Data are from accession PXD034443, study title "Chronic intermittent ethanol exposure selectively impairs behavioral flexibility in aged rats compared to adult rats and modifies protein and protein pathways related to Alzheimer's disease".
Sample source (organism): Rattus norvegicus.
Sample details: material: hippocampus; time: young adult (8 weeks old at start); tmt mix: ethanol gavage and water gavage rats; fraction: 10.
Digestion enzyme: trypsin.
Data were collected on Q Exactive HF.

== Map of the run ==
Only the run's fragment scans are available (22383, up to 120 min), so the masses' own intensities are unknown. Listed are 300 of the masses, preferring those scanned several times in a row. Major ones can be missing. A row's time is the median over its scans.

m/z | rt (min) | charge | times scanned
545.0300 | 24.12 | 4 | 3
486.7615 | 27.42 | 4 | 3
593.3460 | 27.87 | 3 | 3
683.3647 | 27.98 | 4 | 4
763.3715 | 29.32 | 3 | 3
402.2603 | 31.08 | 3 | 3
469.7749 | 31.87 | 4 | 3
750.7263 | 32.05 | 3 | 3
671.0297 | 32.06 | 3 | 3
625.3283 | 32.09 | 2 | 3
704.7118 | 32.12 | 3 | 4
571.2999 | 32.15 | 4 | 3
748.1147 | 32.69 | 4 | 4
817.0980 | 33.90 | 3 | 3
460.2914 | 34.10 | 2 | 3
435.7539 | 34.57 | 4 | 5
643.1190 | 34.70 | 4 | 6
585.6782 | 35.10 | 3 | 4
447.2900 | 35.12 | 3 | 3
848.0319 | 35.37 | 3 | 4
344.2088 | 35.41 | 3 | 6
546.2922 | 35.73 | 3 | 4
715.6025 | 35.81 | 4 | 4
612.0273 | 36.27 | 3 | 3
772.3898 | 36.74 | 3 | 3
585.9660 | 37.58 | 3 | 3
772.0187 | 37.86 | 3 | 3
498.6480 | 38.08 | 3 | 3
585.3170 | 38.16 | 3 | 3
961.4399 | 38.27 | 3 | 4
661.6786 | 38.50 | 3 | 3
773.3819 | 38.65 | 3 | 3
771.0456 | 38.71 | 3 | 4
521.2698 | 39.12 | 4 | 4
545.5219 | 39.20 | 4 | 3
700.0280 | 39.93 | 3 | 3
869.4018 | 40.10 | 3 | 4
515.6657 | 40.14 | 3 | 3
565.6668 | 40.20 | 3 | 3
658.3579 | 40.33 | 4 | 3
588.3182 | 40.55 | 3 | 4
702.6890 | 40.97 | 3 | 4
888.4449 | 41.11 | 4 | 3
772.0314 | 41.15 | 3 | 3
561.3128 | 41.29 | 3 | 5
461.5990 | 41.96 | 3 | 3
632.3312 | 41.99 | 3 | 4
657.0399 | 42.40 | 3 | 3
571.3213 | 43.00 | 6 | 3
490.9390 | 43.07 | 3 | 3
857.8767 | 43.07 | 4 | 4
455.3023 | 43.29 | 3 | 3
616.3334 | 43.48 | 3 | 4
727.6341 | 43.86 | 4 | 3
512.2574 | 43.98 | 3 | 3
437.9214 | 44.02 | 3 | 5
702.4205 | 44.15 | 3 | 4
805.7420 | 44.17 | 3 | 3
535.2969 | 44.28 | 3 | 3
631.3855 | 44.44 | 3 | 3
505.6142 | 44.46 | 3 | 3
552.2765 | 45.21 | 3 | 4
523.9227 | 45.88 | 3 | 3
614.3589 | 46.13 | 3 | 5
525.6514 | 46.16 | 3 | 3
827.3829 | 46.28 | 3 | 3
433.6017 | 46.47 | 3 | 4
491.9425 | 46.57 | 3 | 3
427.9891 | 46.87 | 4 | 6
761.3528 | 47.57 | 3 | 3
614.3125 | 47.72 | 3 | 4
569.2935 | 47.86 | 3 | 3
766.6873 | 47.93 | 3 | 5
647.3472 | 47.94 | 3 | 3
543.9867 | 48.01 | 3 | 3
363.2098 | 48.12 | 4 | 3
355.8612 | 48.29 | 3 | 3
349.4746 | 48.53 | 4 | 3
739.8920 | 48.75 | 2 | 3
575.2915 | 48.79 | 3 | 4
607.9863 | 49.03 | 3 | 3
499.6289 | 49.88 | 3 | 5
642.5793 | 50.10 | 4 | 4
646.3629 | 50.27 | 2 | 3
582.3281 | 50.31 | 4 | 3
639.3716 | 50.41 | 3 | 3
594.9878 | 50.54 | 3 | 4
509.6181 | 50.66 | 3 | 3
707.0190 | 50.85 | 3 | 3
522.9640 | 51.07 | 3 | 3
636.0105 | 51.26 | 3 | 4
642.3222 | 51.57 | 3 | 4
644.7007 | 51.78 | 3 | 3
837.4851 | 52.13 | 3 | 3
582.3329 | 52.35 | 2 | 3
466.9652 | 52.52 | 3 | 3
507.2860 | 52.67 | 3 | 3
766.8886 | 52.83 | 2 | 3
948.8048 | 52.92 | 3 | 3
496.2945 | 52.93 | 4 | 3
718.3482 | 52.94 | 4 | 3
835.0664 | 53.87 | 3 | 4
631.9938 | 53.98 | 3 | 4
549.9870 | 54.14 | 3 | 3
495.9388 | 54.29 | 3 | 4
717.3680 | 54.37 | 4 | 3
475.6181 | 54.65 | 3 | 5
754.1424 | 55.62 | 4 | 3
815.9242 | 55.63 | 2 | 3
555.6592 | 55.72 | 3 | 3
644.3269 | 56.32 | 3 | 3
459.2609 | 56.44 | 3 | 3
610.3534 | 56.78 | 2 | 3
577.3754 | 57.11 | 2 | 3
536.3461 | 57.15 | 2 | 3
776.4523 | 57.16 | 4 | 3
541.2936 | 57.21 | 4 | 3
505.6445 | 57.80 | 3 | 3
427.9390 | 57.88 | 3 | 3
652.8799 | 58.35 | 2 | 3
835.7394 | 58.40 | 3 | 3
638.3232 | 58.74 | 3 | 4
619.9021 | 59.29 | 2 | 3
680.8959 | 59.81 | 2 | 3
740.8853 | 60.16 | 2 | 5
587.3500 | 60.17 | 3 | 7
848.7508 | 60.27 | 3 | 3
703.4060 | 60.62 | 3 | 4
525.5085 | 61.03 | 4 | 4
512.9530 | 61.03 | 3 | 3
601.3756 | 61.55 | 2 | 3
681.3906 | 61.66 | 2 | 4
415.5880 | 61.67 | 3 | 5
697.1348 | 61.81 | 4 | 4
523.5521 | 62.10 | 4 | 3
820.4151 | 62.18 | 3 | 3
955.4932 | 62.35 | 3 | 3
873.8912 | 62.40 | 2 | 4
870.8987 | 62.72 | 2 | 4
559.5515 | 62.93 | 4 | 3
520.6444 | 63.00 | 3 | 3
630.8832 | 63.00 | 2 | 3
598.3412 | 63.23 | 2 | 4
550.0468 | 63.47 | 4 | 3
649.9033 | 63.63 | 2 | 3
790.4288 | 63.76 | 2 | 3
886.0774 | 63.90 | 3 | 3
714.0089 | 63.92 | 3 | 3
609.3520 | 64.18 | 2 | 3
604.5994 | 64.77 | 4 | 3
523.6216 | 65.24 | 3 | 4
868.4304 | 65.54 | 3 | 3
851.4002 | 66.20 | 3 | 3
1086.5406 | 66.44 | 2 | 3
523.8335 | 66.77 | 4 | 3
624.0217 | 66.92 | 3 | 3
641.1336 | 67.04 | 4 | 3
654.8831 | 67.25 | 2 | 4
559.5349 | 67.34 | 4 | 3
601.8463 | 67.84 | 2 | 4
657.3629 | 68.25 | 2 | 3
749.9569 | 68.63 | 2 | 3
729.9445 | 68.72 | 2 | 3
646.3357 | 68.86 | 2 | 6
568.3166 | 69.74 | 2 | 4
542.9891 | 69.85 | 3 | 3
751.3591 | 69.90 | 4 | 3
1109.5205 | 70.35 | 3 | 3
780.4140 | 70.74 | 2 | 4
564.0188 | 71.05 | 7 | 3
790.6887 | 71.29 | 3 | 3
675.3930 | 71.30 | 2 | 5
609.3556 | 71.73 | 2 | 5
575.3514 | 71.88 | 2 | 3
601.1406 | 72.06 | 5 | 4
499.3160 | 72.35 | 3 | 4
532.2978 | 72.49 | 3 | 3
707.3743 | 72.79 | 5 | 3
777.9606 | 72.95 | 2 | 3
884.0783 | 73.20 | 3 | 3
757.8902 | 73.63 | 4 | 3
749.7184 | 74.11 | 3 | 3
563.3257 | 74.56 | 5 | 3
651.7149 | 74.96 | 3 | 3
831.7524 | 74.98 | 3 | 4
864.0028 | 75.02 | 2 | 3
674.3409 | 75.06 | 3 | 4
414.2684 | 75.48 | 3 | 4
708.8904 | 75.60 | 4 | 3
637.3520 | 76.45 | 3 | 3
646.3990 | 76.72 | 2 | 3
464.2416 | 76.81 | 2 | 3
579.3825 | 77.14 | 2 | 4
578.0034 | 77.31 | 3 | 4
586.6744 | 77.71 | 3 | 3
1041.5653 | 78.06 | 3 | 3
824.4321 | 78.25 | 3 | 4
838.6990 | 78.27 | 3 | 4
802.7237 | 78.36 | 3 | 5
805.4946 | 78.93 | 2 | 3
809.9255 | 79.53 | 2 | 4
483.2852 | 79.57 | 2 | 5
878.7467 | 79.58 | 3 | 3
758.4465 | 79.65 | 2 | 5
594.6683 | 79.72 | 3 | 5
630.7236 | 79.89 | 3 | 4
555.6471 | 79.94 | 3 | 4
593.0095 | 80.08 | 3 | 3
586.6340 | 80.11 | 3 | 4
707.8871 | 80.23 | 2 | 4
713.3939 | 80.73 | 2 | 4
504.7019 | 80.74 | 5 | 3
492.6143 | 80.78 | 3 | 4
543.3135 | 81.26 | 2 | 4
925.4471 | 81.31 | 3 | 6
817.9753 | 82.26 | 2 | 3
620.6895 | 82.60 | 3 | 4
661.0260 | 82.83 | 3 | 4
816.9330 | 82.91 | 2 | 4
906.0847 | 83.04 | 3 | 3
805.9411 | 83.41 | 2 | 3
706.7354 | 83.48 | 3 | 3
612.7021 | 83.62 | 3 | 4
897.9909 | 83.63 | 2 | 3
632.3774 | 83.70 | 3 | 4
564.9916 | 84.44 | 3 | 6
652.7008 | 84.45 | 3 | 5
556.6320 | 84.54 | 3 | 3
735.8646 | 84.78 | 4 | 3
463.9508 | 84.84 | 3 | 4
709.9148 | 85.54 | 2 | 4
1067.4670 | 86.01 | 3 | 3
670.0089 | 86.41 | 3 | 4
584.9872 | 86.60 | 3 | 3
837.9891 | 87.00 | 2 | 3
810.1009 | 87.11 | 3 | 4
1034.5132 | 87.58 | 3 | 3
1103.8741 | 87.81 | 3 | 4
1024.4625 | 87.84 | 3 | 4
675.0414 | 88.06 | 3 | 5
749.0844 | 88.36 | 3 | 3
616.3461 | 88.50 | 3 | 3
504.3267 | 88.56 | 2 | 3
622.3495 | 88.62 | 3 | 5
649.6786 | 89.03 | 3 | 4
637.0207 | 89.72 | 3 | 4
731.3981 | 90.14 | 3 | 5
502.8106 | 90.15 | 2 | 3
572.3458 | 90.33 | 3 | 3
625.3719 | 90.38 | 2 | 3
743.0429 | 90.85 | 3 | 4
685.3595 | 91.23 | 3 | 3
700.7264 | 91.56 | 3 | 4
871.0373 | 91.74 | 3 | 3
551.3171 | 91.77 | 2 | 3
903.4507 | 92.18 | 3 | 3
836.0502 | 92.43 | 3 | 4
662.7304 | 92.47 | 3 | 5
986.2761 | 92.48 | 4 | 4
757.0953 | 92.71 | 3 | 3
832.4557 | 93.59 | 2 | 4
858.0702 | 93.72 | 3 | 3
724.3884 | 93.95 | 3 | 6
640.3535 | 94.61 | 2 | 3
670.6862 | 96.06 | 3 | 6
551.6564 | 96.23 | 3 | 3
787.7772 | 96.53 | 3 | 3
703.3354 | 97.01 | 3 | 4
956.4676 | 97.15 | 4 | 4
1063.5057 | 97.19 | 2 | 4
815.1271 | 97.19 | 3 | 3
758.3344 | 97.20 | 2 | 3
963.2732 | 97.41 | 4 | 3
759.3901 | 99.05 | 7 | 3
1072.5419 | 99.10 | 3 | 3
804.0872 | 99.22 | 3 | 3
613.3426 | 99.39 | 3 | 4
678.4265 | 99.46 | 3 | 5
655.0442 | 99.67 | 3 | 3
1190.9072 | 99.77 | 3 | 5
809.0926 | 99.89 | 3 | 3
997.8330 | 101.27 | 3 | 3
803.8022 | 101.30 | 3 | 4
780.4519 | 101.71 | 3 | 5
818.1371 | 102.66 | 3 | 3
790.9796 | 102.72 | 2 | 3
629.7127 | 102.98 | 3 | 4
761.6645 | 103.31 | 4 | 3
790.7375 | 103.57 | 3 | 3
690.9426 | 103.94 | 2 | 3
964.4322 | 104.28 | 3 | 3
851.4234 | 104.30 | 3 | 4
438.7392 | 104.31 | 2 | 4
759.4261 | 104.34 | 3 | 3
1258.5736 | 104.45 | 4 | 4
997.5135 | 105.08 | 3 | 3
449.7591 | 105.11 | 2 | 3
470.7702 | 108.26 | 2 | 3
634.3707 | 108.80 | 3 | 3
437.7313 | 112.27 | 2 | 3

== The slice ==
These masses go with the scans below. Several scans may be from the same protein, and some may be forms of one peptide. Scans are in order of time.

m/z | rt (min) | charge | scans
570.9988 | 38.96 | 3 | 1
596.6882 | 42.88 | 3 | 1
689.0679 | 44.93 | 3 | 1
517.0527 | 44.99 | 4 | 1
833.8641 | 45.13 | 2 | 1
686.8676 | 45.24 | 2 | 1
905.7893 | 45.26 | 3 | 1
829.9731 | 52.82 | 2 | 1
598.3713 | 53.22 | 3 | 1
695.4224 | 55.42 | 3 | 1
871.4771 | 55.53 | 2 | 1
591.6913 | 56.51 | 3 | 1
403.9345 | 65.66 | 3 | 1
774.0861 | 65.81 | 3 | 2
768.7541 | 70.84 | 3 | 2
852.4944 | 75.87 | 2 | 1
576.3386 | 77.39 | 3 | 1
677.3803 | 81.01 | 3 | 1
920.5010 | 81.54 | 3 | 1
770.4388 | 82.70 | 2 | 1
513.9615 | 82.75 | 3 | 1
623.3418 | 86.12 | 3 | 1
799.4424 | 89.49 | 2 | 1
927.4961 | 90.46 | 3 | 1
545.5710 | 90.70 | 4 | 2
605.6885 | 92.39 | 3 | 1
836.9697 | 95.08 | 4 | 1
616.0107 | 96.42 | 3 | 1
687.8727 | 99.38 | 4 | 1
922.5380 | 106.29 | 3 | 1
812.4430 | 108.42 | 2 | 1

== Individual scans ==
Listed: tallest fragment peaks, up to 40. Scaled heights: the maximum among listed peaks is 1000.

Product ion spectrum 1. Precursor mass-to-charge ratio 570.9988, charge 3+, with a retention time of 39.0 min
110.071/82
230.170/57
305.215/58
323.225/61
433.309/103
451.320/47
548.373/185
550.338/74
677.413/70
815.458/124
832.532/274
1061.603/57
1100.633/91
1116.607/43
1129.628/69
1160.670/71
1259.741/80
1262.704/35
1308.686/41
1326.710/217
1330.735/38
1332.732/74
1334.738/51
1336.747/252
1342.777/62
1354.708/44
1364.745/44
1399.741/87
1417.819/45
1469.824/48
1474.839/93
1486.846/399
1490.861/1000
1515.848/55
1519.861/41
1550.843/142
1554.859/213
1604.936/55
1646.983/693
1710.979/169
Assignments: nothing assigned
Suggested sequence: unknown

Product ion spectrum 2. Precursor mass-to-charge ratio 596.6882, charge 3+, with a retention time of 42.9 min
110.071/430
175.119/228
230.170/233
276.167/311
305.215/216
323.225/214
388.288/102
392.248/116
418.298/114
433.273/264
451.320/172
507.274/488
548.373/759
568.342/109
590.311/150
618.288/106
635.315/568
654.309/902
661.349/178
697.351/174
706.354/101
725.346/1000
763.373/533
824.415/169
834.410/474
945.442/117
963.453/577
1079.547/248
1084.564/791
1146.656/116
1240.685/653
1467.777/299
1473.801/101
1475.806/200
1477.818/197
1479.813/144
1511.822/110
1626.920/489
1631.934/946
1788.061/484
Assignments: y1 = 451.320, y2 = 548.373, b1 = 418.298, b5 = 1240.685, parent = 1788.061, tag ion = 305.215
Suggested sequence: (tmtpro)-LC(cam)K(tmtpro)DDPK(tmtpro)
Assignment confidence: probable
Protein: Plexin-A2 (Plxna2, D3ZWP6)

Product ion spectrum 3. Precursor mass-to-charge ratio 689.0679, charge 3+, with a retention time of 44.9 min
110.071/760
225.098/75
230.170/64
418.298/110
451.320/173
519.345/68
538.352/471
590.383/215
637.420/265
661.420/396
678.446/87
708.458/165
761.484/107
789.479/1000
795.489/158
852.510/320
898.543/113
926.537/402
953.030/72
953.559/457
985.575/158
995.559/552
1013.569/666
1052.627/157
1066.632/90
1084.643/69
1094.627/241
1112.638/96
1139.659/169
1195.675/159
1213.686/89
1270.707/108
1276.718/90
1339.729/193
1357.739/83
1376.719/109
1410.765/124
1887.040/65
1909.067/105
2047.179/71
Assignments: y1 = 451.320, y2 = 538.352, y3 = 637.420, y4 = 708.458, y5 = 795.489, y6 = 852.510, y7 = 953.559, y8 = 1052.627, y9 = 1139.659, y10 = 1276.718, b1 = 418.298, b2 = 519.345, b3 = 590.383, b4 = 661.420, b5 = 789.479, b6 = 926.537, b7 = 1013.569, b8 = 1112.638, b9 = 1213.686, b10 = 1270.707, b11 = 1357.739, b7-H2O = 995.559, b8-H2O = 1094.627, b9-H2O = 1195.675, b11-H2O = 1339.729, b12-H2O = 1410.765, a5 = 761.484, a6 = 898.543, a7 = 985.575, a8 = 1084.643, int HS = 225.098, H immonium = 110.071
Suggested sequence: (tmtpro)-ITAAQHSVTGSAVSK(tmtpro)
Assignment confidence: confident
Protein: Phosphatidylinositol-binding clathrin assembly protein (Picalm, O55012)

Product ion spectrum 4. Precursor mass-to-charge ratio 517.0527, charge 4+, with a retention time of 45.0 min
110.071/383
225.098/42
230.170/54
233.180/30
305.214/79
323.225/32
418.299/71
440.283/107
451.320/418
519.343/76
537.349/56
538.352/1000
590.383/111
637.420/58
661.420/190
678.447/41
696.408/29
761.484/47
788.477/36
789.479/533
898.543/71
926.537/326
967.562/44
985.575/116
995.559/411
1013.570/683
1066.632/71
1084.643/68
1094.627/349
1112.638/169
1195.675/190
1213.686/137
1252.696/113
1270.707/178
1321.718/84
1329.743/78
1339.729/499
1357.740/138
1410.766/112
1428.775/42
Same neutral mass as scan 3, at another charge and at about the same time. The peaks in common include scan 3's b7, b8, b9, b10, b11, y1, y2 and y3.
Assignments: y1 = 451.320, y2 = 538.352, y3 = 637.420, b1 = 418.299, b2 = 519.343, b3 = 590.383, b4 = 661.420, b5 = 789.479, b6 = 926.537, b7 = 1013.570, b8 = 1112.638, b9 = 1213.686, b10 = 1270.707, b11 = 1357.740, b12 = 1428.775, b7-H2O = 995.559, b8-H2O = 1094.627, b9-H2O = 1195.675, b10-H2O = 1252.696, b11-H2O = 1339.729, b12-H2O = 1410.766, a5 = 761.484, a6 = 898.543, a7 = 985.575, a8 = 1084.643, a11 = 1329.743, int HS = 225.098, H immonium = 110.071, tag ion = 305.214
Suggested sequence: (tmtpro)-ITAAQHSVTGSAVSK(tmtpro)
Assignment confidence: confident
Protein: Phosphatidylinositol-binding clathrin assembly protein (Picalm, O55012)

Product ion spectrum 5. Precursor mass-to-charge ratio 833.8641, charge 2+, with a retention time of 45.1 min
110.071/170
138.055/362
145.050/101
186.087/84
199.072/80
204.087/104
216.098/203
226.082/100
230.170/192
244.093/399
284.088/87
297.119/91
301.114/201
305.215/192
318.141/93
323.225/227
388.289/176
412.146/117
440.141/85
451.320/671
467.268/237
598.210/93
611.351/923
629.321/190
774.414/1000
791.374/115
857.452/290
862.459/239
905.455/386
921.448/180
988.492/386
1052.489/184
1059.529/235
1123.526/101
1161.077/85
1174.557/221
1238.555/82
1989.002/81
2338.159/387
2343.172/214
Assignments: nothing assigned
Suggested sequence: no peptide assigned

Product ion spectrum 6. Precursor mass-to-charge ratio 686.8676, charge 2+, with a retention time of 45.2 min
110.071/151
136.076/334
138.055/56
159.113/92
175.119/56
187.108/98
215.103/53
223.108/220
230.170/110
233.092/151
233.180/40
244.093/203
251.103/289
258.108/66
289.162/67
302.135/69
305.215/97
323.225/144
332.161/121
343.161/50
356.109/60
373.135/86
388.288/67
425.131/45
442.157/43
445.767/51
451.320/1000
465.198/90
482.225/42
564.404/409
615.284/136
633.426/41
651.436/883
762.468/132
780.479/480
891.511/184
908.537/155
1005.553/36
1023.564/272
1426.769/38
Assignments: y1 = 451.320, y2 = 564.404, y3 = 651.436, y4 = 780.479, y5 = 908.537, y6 = 1023.564, b2 = 251.103, b4 = 465.198, y3-H2O = 633.426, y4-H2O = 762.468, y5-NH3 = 891.511, y5-H2O++ = 445.767, y6-H2O = 1005.553, b2-H2O = 233.092, b3-H2O = 332.161, a2 = 223.108, int SV-CO = 159.113, int SV = 187.108, int VD = 215.103, int DQ = 244.093, int QE = 258.108, int SVD = 302.135, int VDQ = 343.161, int DQE = 373.135, Y immonium = 136.076, tag ion = 305.215
Suggested sequence: YSVDQESLK(tmtpro)
Assignment confidence: confident
Protein: Neurolysin, mitochondrial (Nln, P42676)

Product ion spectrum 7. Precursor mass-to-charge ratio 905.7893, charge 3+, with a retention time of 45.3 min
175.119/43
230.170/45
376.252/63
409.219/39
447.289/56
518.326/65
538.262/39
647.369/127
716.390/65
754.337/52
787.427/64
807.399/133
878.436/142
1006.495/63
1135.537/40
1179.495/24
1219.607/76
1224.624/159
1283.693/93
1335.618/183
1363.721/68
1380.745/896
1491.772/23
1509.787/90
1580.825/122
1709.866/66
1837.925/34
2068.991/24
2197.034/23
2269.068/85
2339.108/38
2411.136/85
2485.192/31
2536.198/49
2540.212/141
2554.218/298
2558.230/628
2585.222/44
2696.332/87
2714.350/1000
Assignments: y1 = 175.119, y3 = 409.219, y4 = 538.262, y6 = 754.337, y8 = 1283.693, y9 = 1380.745, y10 = 1509.787, y11 = 1580.825, y12 = 1709.866, y13 = 1837.925, y15 = 2068.991, y17 = 2269.068, b1 = 376.252, b2 = 447.289, b3 = 518.326, b4 = 647.369, b5 = 807.399, b6 = 878.436, b7 = 1006.495, b8 = 1135.537, b10 = 1335.618, y9-NH3 = 1363.721, y10-H2O = 1491.772
Suggested sequence: (tmtpro)-AAAEC(cam)AQEAEPPK(tmtpro)SEESFR
Assignment confidence: confident
Protein: Protein unc-13 homolog A (Unc13a, Q62768)

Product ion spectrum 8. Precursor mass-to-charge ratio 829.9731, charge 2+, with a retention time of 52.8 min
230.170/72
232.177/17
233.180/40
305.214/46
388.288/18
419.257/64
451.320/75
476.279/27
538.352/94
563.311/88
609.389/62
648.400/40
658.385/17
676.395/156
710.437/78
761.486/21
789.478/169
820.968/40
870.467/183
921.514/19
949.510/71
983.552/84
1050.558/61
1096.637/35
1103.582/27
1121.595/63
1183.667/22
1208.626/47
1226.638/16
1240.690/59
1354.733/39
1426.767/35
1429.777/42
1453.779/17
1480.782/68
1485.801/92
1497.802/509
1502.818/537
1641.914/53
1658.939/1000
Assignments: y1 = 451.320, y2 = 538.352, y3 = 609.389, y4 = 710.437, y5 = 870.467, y6 = 983.552, y7 = 1096.637, y8 = 1183.667, y9 = 1240.690, b1 = 419.257, b2 = 476.279, b3 = 563.311, b4 = 676.395, b5 = 789.478, b6 = 949.510, b7 = 1050.558, b8 = 1121.595, b9 = 1208.626, b4-H2O = 658.385, b8-H2O = 1103.582, a4 = 648.400, a5 = 761.486, a6 = 921.514, parent-H2O++ = 820.968, parent = 1658.939, tag ion = 305.214
Suggested sequence: (tmtpro)-NGSLIC(cam)TASK(tmtpro)
Assignment confidence: confident
Protein: Coronin (Coro1c, A6J220)

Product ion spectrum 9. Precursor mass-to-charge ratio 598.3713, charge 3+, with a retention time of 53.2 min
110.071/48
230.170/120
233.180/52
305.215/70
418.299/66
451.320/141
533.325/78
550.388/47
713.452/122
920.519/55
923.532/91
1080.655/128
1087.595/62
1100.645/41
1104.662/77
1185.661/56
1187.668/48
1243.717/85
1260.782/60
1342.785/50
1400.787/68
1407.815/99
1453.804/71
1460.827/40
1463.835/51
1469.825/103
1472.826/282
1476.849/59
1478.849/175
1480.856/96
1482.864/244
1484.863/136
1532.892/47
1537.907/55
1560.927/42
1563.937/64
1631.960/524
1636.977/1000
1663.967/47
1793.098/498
Assignments: y1 = 451.320, y2 = 550.388, y3 = 713.452, y5 = 1260.782, b1 = 418.299, b2 = 533.325, b4 = 1080.655, b5 = 1243.717, b6 = 1342.785, parent = 1793.098, tag ion = 305.215
Suggested sequence: (tmtpro)-LDK(tmtpro)DYVK(tmtpro)
Assignment confidence: probable
Protein: Sphingosine-1-phosphate lyase 1 (Sgpl1, Q8CHN6)

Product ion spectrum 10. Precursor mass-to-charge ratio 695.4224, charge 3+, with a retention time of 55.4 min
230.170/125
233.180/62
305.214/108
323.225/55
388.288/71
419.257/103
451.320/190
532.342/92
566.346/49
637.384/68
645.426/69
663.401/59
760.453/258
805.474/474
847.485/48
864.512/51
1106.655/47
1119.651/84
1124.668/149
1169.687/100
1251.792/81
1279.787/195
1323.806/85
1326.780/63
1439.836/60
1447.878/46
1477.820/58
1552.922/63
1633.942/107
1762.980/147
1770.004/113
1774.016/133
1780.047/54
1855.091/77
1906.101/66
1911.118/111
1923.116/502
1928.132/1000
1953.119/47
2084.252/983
Assignments: y1 = 451.320, y2 = 566.346, y3 = 637.384, y5 = 805.474, y8 = 1439.836, y9 = 1552.922, b1 = 419.257, b2 = 532.342, b3 = 645.426, b4 = 760.453, b5 = 847.485, b6 = 1279.787, b8 = 1447.878, b10 = 1633.942, a6 = 1251.792, parent = 2084.252, tag ion = 305.214
Suggested sequence: (tmtpro)-NILDSK(tmtpro)PAAN(deam)K(tmtpro)
Assignment confidence: confident
Protein: Coronin (Coro1c, A6J220)

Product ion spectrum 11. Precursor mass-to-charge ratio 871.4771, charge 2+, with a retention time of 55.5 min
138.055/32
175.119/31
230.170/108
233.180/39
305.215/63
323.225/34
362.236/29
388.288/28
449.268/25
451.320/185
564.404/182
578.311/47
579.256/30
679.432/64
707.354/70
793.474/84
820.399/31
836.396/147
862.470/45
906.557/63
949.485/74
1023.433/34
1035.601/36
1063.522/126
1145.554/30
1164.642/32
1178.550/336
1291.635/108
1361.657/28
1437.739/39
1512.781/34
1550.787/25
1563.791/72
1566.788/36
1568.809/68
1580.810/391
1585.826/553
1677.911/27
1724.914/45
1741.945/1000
Assignments: y1 = 451.320, y2 = 564.404, y3 = 679.432, y4 = 793.474, y5 = 906.557, y6 = 1035.601, y7 = 1164.642, b1 = 362.236, b2 = 449.268, b3 = 578.311, b4 = 707.354, b5 = 836.396, b6 = 949.485, b7 = 1063.522, b8 = 1178.550, b9 = 1291.635, parent-H2O++ = 862.470, parent = 1741.945, tag ion = 305.215
Suggested sequence: (tmtpro)-GSEEELNDIK(tmtpro)
Assignment confidence: confident
Protein: DnaJ heat shock protein family (Hsp40) member C9 (Dnajc9, A0ABK0KXH0)

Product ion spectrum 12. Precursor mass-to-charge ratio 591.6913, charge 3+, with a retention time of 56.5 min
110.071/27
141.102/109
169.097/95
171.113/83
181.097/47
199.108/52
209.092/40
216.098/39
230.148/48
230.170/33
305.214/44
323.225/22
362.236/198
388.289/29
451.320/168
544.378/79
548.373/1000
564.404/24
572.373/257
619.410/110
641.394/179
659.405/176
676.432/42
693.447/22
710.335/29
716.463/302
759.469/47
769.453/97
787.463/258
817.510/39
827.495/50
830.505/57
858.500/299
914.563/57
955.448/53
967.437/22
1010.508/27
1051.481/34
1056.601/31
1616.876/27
Assignments: y1 = 451.320, y2 = 548.373, y3 = 619.410, y4 = 716.463, y5 = 817.510, y6 = 914.563, b1 = 362.236, b3 = 572.373, b4 = 659.405, b5 = 787.463, b6 = 858.500, b8 = 1056.601, b4-H2O = 641.394, b5-H2O = 769.453, a3 = 544.378, a5 = 759.469, a6 = 830.505, int AP-CO = 141.102, int AP = 169.097, int PT-CO = 171.113, int PT-H2O = 181.097, int PT = 199.108, int SQ = 216.098, tag ion = 305.214
Suggested sequence: (tmtpro)-GPLSQAPTPAPK(tmtpro) as its M+1 isotope
Assignment confidence: confident
Protein: Zyxin (Zyx, D4A7U1)

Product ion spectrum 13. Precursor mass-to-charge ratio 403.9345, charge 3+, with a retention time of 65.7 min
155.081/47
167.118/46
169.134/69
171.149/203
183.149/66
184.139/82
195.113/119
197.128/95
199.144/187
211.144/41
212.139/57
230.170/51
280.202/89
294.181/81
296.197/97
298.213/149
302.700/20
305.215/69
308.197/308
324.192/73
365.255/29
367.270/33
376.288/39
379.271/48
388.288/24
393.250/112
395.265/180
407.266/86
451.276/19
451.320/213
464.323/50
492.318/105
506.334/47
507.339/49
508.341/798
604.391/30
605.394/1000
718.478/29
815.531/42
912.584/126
Assignments: y1 = 451.320, y2 = 508.341, y4 = 718.478, y5 = 815.531, y6 = 912.584, y7++ = 506.334, b2 = 199.144, b3 = 298.213, b4 = 395.265, b5 = 492.318, b3-H2O = 280.202, a2 = 171.149, a4 = 367.270, a5 = 464.323, parent++ = 605.394, int PG = 155.081, int PP-CO = 167.118, int VP-CO = 169.134, int PL-CO = 183.149, int PP = 195.113, int VP = 197.128, int PL = 211.144, int VPP = 294.181, int VVP = 296.197, int PPL = 308.197, int VVPP = 393.250, int VPPL = 407.266, tag ion = 305.215
Suggested sequence: VVVPPLPGK(tmtpro)
Assignment confidence: confident
Protein: Sorting nexin-3 (Snx3, Q5U211)

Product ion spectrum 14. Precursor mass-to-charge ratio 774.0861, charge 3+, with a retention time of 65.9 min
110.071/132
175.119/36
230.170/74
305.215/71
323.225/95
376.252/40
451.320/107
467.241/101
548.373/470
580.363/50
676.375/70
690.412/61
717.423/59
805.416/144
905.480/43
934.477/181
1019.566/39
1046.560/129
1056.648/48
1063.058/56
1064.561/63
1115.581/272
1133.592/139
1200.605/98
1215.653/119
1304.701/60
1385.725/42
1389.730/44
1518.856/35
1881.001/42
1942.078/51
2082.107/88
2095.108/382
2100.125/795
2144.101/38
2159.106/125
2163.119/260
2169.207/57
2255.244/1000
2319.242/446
Assignments: y1 = 175.119, b1 = 376.252, b5 = 690.412, b8 = 1056.648, b17 = 1942.078, y12-CH4SO = 1200.605, y19-CH4SO = 1881.001, b19-H2O++ = 1064.561, tag ion = 305.215
Suggested sequence: (tmtpro)-AVSGAPLRPGTVLGTMEM(ox)GR
Assignment confidence: possible
Competing matches: (tmtpro)-AVSGAPLRPGTVLGTM(ox)EMGR - unlikely
Protein: Aflatoxin B1 aldehyde reductase member 2 (Akr7a2, Q8CG45)

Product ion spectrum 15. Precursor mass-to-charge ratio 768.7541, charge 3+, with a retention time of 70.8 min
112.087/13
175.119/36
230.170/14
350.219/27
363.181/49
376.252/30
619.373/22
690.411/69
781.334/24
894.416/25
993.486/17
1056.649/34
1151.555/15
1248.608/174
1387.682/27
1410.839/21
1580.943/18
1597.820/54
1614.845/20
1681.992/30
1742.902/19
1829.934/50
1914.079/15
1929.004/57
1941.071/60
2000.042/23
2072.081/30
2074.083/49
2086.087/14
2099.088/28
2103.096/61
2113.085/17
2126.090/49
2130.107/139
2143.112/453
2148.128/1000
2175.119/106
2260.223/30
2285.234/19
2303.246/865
Assignments: y1 = 175.119, y3 = 363.181, y7 = 781.334, y8 = 894.416, y9 = 993.486, y11 = 1151.555, y12 = 1248.608, y15 = 1614.845, y17 = 1742.902, y18 = 1829.934, y19 = 1929.004, b1 = 376.252, b4 = 619.373, b5 = 690.411, b8 = 1056.649, b12 = 1410.839, b14 = 1580.943, b15 = 1681.992, y13-NH3 = 1387.682, y15-NH3 = 1597.820, R-NH3 immonium = 112.087
Suggested sequence: (tmtpro)-AVSGAPLRPGTVLGTMEMGR
Assignment confidence: confident
Protein: Aflatoxin B1 aldehyde reductase member 2 (Akr7a2, Q8CG45)

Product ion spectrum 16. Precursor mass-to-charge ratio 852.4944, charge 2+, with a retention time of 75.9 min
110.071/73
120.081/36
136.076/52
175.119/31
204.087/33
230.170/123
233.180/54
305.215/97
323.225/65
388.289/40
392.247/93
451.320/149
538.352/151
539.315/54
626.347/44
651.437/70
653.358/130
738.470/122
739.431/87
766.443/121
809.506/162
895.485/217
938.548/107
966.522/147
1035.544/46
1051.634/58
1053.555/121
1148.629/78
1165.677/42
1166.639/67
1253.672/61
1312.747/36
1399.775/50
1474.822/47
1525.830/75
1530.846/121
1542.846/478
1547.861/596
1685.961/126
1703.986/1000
Assignments: y1 = 451.320, y2 = 538.352, y3 = 651.437, y4 = 738.470, y5 = 809.506, y6 = 938.548, y7 = 1051.634, y8 = 1165.677, y9 = 1312.747, b1 = 392.247, b2 = 539.315, b3 = 653.358, b4 = 766.443, b5 = 895.485, b6 = 966.522, b7 = 1053.555, b8 = 1166.639, b9 = 1253.672, b7-H2O = 1035.544, b8-H2O = 1148.629, parent = 1703.986, F immonium = 120.081, tag ion = 305.215
Suggested sequence: (tmtpro)-SFNLEASLSK(tmtpro)
Assignment confidence: confident
Protein: VPS8 subunit of CORVET complex (Vps8, A0A8I5XWN5)

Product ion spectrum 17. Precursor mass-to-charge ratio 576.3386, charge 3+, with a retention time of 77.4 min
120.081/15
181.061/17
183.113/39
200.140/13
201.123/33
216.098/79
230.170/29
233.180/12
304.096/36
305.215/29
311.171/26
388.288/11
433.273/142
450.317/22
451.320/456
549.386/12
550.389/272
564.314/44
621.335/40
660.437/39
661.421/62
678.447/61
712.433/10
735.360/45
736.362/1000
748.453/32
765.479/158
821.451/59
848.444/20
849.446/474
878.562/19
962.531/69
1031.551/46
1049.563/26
Assignments: y1 = 451.320, y2 = 550.389, y3 = 678.447, y4 = 765.479, y5 = 878.562, b1 = 433.273, b2 = 564.314, b3 = 621.335, b4 = 736.362, b5 = 849.446, b6 = 962.531, b7 = 1049.563, y3-H2O = 660.437, y3-NH3 = 661.421, y4-NH3 = 748.453, b7-H2O = 1031.551, a5 = 821.451, int LS-H2O = 183.113, int LS = 201.123, int SQ = 216.098, int MGD = 304.096, tag ion = 305.215
Suggested sequence: (tmtpro)-QMGDILSQVK(tmtpro)
Assignment confidence: confident
Protein: Protein unc-13 homolog A (Unc13a, Q62768)

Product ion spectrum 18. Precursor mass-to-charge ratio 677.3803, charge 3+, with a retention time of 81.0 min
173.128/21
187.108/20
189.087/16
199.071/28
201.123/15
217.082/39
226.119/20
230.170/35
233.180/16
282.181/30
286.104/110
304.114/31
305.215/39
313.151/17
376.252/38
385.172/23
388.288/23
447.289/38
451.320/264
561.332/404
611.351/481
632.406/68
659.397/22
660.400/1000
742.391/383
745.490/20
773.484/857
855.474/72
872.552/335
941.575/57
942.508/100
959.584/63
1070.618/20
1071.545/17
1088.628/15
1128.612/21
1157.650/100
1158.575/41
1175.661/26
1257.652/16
Assignments: y1 = 451.320, y2 = 611.351, y3 = 742.391, y4 = 855.474, y5 = 942.508, y6 = 1071.545, y7 = 1158.575, y8 = 1257.652, b1 = 376.252, b2 = 447.289, b3 = 561.332, b4 = 660.400, b5 = 773.484, b6 = 872.552, b7 = 959.584, b8 = 1088.628, b9 = 1175.661, b7-H2O = 941.575, b8-H2O = 1070.618, b9-H2O = 1157.650, a4 = 632.406, a5 = 745.490, int SL-CO = 173.128, int VS = 187.108, int SE-CO = 189.087, int SE-H2O = 199.071, int SL = 201.123, int SE = 217.082, int SES-H2O = 286.104, int SES = 304.114, tag ion = 305.215
Suggested sequence: (tmtpro)-AANVLVSESLMC(cam)K(tmtpro)
Assignment confidence: confident
Protein: Tyrosine-protein kinase Lyn (Lyn, Q07014)

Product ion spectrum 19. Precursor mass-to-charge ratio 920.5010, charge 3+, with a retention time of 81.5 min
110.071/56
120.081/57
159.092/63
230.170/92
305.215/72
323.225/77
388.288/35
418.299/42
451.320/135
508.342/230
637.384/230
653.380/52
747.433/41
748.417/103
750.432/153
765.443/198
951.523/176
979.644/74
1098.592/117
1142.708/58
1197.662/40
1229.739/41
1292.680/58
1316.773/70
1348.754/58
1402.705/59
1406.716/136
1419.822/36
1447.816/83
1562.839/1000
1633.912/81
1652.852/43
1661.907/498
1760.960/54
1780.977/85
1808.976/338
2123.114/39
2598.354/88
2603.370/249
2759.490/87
Assignments: y1 = 451.320, y2 = 508.342, y3 = 637.384, y4 = 765.443, y5 = 951.523, y6 = 1098.592, y7 = 1197.662, b1 = 418.299, b3 = 979.644, b4 = 1142.708, b5 = 1229.739, b6 = 1316.773, b7 = 1447.816, b8 = 1562.839, b9 = 1661.907, b10 = 1808.976, b12 = 2123.114, y4-H2O = 747.433, y4-NH3 = 748.417, a7 = 1419.822, a9 = 1633.912, a10 = 1780.977, parent = 2759.490, F immonium = 120.081, W immonium = 159.092, tag ion = 305.215
Suggested sequence: (tmtpro)-LK(tmtpro)EYSSMDVFWQEGK(tmtpro)
Assignment confidence: confident
Protein: Sphingosine-1-phosphate lyase 1 (Sgpl1, Q8CHN6)

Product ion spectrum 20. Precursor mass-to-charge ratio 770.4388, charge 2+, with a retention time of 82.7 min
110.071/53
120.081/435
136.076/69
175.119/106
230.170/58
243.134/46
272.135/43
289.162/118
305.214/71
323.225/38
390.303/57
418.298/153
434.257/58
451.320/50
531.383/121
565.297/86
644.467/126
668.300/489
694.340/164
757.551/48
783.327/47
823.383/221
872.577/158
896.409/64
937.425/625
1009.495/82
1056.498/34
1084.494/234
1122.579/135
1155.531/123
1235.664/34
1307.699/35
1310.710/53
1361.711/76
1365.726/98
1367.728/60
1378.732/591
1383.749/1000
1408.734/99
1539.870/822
Assignments: y1 = 175.119, y2 = 289.162, y5 = 668.300, y6 = 783.327, y7 = 896.409, y8 = 1009.495, y9 = 1122.579, b1 = 418.298, b2 = 531.383, b3 = 644.467, b4 = 757.551, b5 = 872.577, y2-NH3 = 272.135, a1 = 390.303, parent = 1539.870, Y immonium = 136.076, tag ion = 305.214
Suggested sequence: (tmtpro)-LLIIDYSENR
Assignment confidence: confident
Protein: Plexin-A2 (Plxna2, D3ZWP6)

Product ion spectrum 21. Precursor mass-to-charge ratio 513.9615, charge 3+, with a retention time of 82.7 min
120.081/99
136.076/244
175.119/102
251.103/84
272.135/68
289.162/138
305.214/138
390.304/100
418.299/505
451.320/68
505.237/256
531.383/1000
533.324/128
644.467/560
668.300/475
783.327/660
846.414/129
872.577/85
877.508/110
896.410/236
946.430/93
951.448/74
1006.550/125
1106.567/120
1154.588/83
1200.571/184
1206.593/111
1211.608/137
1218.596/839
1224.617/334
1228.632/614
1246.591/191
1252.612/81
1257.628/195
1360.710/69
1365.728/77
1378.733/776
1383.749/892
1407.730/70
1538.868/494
Same neutral mass as scan 20, at another charge and at about the same time. The peaks in common include that scan's b2, b3, b5, y1, y2, y5, y6 and y7.
Assignments: y1 = 175.119, y2 = 289.162, y4 = 505.237, y5 = 668.300, y6 = 783.327, y7 = 896.410, b1 = 418.299, b2 = 531.383, b3 = 644.467, b5 = 872.577, y2-NH3 = 272.135, a1 = 390.304, int YS = 251.103, Y immonium = 136.076, tag ion = 305.214
Suggested sequence: (tmtpro)-LLIIDYSENR
Assignment confidence: confident
Protein: Plexin-A2 (Plxna2, D3ZWP6)

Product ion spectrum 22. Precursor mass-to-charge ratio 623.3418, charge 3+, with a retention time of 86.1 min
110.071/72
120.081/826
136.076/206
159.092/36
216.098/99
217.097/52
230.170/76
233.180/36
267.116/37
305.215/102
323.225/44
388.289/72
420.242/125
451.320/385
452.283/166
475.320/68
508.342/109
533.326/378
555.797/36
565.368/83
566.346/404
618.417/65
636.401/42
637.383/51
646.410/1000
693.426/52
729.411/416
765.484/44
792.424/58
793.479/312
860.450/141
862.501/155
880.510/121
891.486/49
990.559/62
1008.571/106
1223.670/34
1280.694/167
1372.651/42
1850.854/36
Assignments: y1 = 451.320, y2 = 566.346, y3 = 729.411, y4 = 860.450, b1 = 420.242, b2 = 533.326, b3 = 646.410, b4 = 793.479, b5 = 880.510, b6 = 1008.571, b5-H2O = 862.501, b6-H2O = 990.559, a3 = 618.417, a4 = 765.484, int SQ = 216.098, F immonium = 120.081, Y immonium = 136.076, tag ion = 305.215
Suggested sequence: (tmtpro)-DLLFSQMYDK(tmtpro)
Assignment confidence: confident
Protein: VPS8 subunit of CORVET complex (Vps8, A0A8I5XWN5)

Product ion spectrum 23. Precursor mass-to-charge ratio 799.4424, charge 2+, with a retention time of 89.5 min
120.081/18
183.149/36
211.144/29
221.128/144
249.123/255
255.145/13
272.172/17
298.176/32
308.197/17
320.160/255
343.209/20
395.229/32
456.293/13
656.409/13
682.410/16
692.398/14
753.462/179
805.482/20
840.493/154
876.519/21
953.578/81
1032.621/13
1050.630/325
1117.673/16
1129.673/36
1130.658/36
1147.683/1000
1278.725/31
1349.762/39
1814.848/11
Assignments: y2 = 272.172, y3 = 343.209, y4 = 456.293, y6 = 656.409, y7 = 753.462, y8 = 840.493, y9 = 953.578, y10 = 1050.630, y11 = 1147.683, y12 = 1278.725, y13 = 1349.762, b2 = 249.123, b3 = 320.160, y2-NH3 = 255.145, y10-H2O = 1032.621, y11-H2O = 1129.673, y11-NH3 = 1130.658, a2 = 221.128, int PL-CO = 183.149, int PL = 211.144, int PLS = 298.176, int PPL = 308.197, int PPLS = 395.229, F immonium = 120.081
Suggested sequence: TFAMPPLSPSLIAPR
Assignment confidence: confident
Protein: Intercellular adhesion molecule 5 (Icam5, D4A435)

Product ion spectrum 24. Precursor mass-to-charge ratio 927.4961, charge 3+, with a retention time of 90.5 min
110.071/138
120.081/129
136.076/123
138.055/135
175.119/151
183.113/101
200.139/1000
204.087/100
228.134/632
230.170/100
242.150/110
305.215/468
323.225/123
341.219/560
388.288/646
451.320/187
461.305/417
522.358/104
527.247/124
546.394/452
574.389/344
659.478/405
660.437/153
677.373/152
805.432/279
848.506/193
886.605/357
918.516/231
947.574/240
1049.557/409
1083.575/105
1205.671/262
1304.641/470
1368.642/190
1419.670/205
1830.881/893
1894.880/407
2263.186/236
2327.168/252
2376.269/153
Assignments: y1 = 175.119, y5 = 677.373, y6 = 805.432, y7 = 918.516, y8 = 1049.557, y11 = 1368.642, y17 = 1894.880, y18 = 2327.168, b2 = 228.134, b3 = 341.219, b5 = 886.605, y11-CH4SO = 1304.641, y12-CH4SO = 1419.670, y17-CH4SO = 1830.881, y18-CH4SO = 2263.186, y19-CH4SO = 2376.269, a2 = 200.139, int LQ = 242.150, int PGGSLD = 527.247, int LK(tmtpro) = 546.394, int ILK(tmtpro) = 659.478, F immonium = 120.081, tag ion = 305.215
Suggested sequence: NLILK(tmtpro)PGGSLDGM(ox)DMLQNFLQR
Assignment confidence: probable
Protein: Neurolysin, mitochondrial (Nln, P42676)

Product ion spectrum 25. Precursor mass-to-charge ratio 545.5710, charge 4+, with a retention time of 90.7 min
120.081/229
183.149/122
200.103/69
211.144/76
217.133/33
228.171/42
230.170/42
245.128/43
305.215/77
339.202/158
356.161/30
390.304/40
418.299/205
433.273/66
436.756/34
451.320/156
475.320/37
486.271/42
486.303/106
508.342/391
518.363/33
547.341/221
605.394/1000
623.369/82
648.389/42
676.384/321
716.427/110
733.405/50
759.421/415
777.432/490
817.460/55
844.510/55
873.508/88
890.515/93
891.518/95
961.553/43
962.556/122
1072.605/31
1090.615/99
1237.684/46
Assignments: y1 = 451.320, y2 = 508.342, y3 = 605.394, b1 = 418.299, b2 = 547.341, b3 = 676.384, b4 = 777.432, b5 = 890.515, b6 = 961.553, y4-NH3 = 716.427, b4-H2O = 759.421, a1 = 390.304, a3 = 648.389, int PL-CO = 183.149, int AQ = 200.103, int PL = 211.144, int FP-CO = 217.133, int FP = 245.128, int PLQ = 339.202, int QFPL = 486.271, F immonium = 120.081, tag ion = 305.215, b5 isotope = 891.518
Suggested sequence: (tmtpro)-LEETLAQFPLQPGK(tmtpro)
Assignment confidence: confident
Protein: Trafficking protein particle complex subunit 9 (Trappc9, E9PU02)

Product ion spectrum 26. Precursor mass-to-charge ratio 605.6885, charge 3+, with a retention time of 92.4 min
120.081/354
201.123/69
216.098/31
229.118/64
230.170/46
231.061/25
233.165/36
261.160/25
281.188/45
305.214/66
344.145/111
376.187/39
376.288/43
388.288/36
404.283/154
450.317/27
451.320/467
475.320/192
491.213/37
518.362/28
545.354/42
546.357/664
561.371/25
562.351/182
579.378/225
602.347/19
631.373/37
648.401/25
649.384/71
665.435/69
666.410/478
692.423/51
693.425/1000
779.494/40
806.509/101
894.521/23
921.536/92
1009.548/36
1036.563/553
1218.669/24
Assignments: y1 = 451.320, y2 = 579.378, y3 = 666.410, y4 = 779.494, y5 = 894.521, y6 = 1009.548, b1 = 404.283, b2 = 475.320, b3 = 546.357, b4 = 693.425, b5 = 806.509, b6 = 921.536, b7 = 1036.563, y2-H2O = 561.371, y2-NH3 = 562.351, y3-H2O = 648.401, y3-NH3 = 649.384, b9-H2O = 1218.669, a1 = 376.288, a3 = 518.362, a4 = 665.435, int LS = 201.123, int SQ = 216.098, int LD = 229.118, int DD = 231.061, int FL-CO = 233.165, int FL = 261.160, int LDD = 344.145, int FLD = 376.187, int FLDD = 491.213, F immonium = 120.081, tag ion = 305.214
Suggested sequence: (tmtpro)-VAAFLDDLSQK(tmtpro)
Assignment confidence: confident
Protein: Neurolysin, mitochondrial (Nln, P42676)

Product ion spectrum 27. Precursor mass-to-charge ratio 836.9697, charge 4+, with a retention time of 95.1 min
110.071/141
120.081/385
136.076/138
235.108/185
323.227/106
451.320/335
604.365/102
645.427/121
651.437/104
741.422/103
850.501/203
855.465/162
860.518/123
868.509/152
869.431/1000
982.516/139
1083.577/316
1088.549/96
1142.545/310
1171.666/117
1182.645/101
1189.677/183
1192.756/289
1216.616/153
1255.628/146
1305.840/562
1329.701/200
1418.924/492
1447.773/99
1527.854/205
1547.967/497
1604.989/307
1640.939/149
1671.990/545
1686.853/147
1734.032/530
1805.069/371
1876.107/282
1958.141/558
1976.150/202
Assignments: y8 = 869.431, y9 = 982.516, y10 = 1142.545, y11 = 1255.628, b5 = 1192.756, b6 = 1305.840, b7 = 1418.924, b8 = 1547.967, b9 = 1604.989, b10 = 1734.032, b11 = 1805.069, b12 = 1876.107
Suggested sequence: (tmtpro)-LK(tmtpro)DQVLLEGEAATLLC(cam)LPAAC(cam)PTPR
Assignment confidence: confident
Protein: Striated muscle-specific serine/threonine-protein kinase (Speg, Q63638)

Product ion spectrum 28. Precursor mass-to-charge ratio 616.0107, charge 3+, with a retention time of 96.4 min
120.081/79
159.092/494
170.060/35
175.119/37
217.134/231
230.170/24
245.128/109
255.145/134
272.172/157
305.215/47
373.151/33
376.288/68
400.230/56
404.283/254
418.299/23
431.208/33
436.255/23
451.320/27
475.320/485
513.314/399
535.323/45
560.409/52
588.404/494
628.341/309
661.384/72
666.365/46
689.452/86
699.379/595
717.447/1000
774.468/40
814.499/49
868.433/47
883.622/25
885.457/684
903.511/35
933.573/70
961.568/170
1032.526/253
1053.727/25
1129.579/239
Assignments: y1 = 175.119, y2 = 272.172, y3 = 400.230, y4 = 513.314, y5 = 628.341, y6 = 699.379, y7 = 885.457, y8 = 1032.526, y9 = 1129.579, b1 = 404.283, b2 = 475.320, b3 = 588.404, b4 = 717.447, b5 = 814.499, b6 = 961.568, y2-NH3 = 255.145, y7-NH3 = 868.433, a1 = 376.288, a3 = 560.409, a4 = 689.452, a6 = 933.573, int PF-CO = 217.134, int PF = 245.128, int WAD = 373.151, int PFW = 431.208, F immonium = 120.081, W immonium = 159.092, tag ion = 305.215
Suggested sequence: (tmtpro)-VALEPFWADLQPR
Assignment confidence: confident
Protein: Intercellular adhesion molecule 5 (Icam5, D4A435)

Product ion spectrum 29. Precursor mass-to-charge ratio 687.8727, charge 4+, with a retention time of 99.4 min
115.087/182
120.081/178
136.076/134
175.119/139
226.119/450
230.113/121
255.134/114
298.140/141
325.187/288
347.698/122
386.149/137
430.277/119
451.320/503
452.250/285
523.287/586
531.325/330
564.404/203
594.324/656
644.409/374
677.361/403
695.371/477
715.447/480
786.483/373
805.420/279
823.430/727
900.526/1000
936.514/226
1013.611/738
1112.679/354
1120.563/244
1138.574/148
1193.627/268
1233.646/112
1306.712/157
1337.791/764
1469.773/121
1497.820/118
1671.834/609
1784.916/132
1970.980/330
Assignments: y1 = 175.119, y4 = 430.277, y5 = 531.325, y6 = 644.409, y7 = 715.447, y8 = 786.483, y9 = 900.526, y10 = 1013.611, y11 = 1112.679, y13 = 1337.791, y14 = 1497.820, b1 = 452.250, b2 = 523.287, b3 = 594.324, b4 = 695.371, b5 = 823.430, b6 = 936.514, b8 = 1138.574, b4-H2O = 677.361, b5-H2O = 805.420, b8-H2O = 1120.563, b9-H2O = 1233.646, int PQ = 226.119, int TQ = 230.113, int PQV = 325.187, int C(cam)PQ = 386.149
Suggested sequence: (tmtpro)-M(ox)AATQIDSLC(cam)PQVINAALTLAAR
Assignment confidence: confident
Protein: Catenin alpha-2 (Ctnna2, A0ABK0LEF9)

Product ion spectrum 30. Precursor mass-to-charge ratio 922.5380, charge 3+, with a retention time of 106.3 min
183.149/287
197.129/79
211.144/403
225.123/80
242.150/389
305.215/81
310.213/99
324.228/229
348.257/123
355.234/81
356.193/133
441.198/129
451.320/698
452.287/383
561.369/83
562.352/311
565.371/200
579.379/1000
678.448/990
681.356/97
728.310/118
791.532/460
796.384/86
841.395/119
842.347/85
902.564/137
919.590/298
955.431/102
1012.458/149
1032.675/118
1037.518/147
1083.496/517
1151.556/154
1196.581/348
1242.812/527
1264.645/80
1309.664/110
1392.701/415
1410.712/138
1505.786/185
Assignments: nothing assigned
Suggested sequence: no confident match

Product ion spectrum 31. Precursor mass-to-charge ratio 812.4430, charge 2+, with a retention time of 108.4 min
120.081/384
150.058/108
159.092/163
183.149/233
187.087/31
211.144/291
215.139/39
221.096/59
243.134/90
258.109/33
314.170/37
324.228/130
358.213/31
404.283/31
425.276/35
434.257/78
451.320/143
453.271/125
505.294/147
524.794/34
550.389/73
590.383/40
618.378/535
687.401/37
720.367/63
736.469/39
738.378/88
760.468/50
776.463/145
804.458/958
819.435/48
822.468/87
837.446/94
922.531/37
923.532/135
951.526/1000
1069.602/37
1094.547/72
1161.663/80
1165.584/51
Assignments: y1 = 150.058, y2 = 221.096, b1 = 434.257, b2 = 505.294, b3 = 618.378, b4 = 804.458, b5 = 951.526, b7 = 1161.663, a3 = 590.383, a4 = 776.463, a5 = 923.532, int PL-CO = 183.149, int PL = 211.144, int LE-CO = 215.139, int LE = 243.134, int LEA = 314.170, int PLL = 324.228, int FPL = 358.213, int PLLE = 453.271, F immonium = 120.081, W immonium = 159.092
Suggested sequence: (tmtpro)-EALWFPLLEAM
Assignment confidence: confident
Protein: VPS8 subunit of CORVET complex (Vps8, A0A8I5XWN5)

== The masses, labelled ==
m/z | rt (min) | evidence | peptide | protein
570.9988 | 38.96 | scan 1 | no label | -
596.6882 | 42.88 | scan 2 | (tmtpro)-LC(cam)K(tmtpro)DDPK(tmtpro) | Plxna2
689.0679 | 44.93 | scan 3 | (tmtpro)-ITAAQHSVTGSAVSK(tmtpro) | Picalm
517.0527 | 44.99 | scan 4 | (tmtpro)-ITAAQHSVTGSAVSK(tmtpro) | Picalm
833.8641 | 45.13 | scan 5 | no label | -
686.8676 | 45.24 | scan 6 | YSVDQESLK(tmtpro) | Nln
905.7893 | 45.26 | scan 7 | (tmtpro)-AAAEC(cam)AQEAEPPK(tmtpro)SEESFR | Unc13a
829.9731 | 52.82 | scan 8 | (tmtpro)-NGSLIC(cam)TASK(tmtpro) | Coro1c
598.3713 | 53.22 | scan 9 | (tmtpro)-LDK(tmtpro)DYVK(tmtpro) | Sgpl1
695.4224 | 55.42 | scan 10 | (tmtpro)-NILDSK(tmtpro)PAAN(deam)K(tmtpro) | Coro1c
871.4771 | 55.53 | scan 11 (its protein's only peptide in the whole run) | (tmtpro)-GSEEELNDIK(tmtpro) | Dnajc9 (rests on one peptide)
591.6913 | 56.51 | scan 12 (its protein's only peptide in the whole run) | (tmtpro)-GPLSQAPTPAPK(tmtpro) as its M+1 isotope | Zyx (rests on one peptide)
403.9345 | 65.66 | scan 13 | VVVPPLPGK(tmtpro) | Snx3
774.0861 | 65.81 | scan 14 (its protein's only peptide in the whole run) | (tmtpro)-AVSGAPLRPGTVLGTMEM(ox)GR (site uncertain) | Akr7a2 (rests on one peptide)
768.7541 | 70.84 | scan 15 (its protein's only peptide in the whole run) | (tmtpro)-AVSGAPLRPGTVLGTMEMGR | Akr7a2 (rests on one peptide)
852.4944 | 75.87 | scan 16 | (tmtpro)-SFNLEASLSK(tmtpro) | Vps8
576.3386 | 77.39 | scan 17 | (tmtpro)-QMGDILSQVK(tmtpro) | Unc13a
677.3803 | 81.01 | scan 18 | (tmtpro)-AANVLVSESLMC(cam)K(tmtpro) | Lyn
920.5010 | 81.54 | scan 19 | (tmtpro)-LK(tmtpro)EYSSMDVFWQEGK(tmtpro) | Sgpl1
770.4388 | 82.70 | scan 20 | (tmtpro)-LLIIDYSENR | Plxna2
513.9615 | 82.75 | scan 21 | (tmtpro)-LLIIDYSENR | Plxna2
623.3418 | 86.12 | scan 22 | (tmtpro)-DLLFSQMYDK(tmtpro) | Vps8
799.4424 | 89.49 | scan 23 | TFAMPPLSPSLIAPR | Icam5
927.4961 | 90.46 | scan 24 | NLILK(tmtpro)PGGSLDGM(ox)DMLQNFLQR | Nln
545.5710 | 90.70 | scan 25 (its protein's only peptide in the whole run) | (tmtpro)-LEETLAQFPLQPGK(tmtpro) | Trappc9 (rests on one peptide)
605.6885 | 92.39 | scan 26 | (tmtpro)-VAAFLDDLSQK(tmtpro) | Nln
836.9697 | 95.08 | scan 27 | (tmtpro)-LK(tmtpro)DQVLLEGEAATLLC(cam)LPAAC(cam)PTPR | Speg
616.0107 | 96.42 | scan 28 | (tmtpro)-VALEPFWADLQPR | Icam5
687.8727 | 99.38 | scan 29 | (tmtpro)-M(ox)AATQIDSLC(cam)PQVINAALTLAAR | Ctnna2
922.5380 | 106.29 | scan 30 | no label | -
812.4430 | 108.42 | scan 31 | (tmtpro)-EALWFPLLEAM | Vps8

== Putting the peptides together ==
- Scans 2, 20 and 21: 2 peptides of Plexin-A2 (Plxna2, D3ZWP6). These scans cover residues 116-125 and 283-289 of its 1894 residues.
- Scans 6, 24 and 26: 3 peptides of Neurolysin, mitochondrial (Nln, P42676). These scans cover residues 315-325, 373-381 and 667-688 of its 704 residues.
- Scans 7 and 17: 2 peptides of Protein unc-13 homolog A (Unc13a, Q62768). These scans cover residues 425-443 and 1331-1340 of its 1735 residues.
- Scans 8 and 10: 2 peptides of Coronin (Coro1c, A6J220). These scans cover residues 185-194 and 408-418 of its 474 residues.
- Scans 9 and 19: 2 peptides of Sphingosine-1-phosphate lyase 1 (Sgpl1, Q8CHN6). These scans cover residues 108-114 and 130-144 of its 568 residues.
- Scans 16, 22 and 31: 3 peptides of VPS8 subunit of CORVET complex (Vps8, A0A8I5XWN5). These scans cover residues 26-35, 593-602 and 1138-1148 of its 1431 residues.
- Scans 23 and 28: 2 peptides of Intercellular adhesion molecule 5 (Icam5, D4A435). These scans cover residues 29-41 and 223-237 of its 917 residues.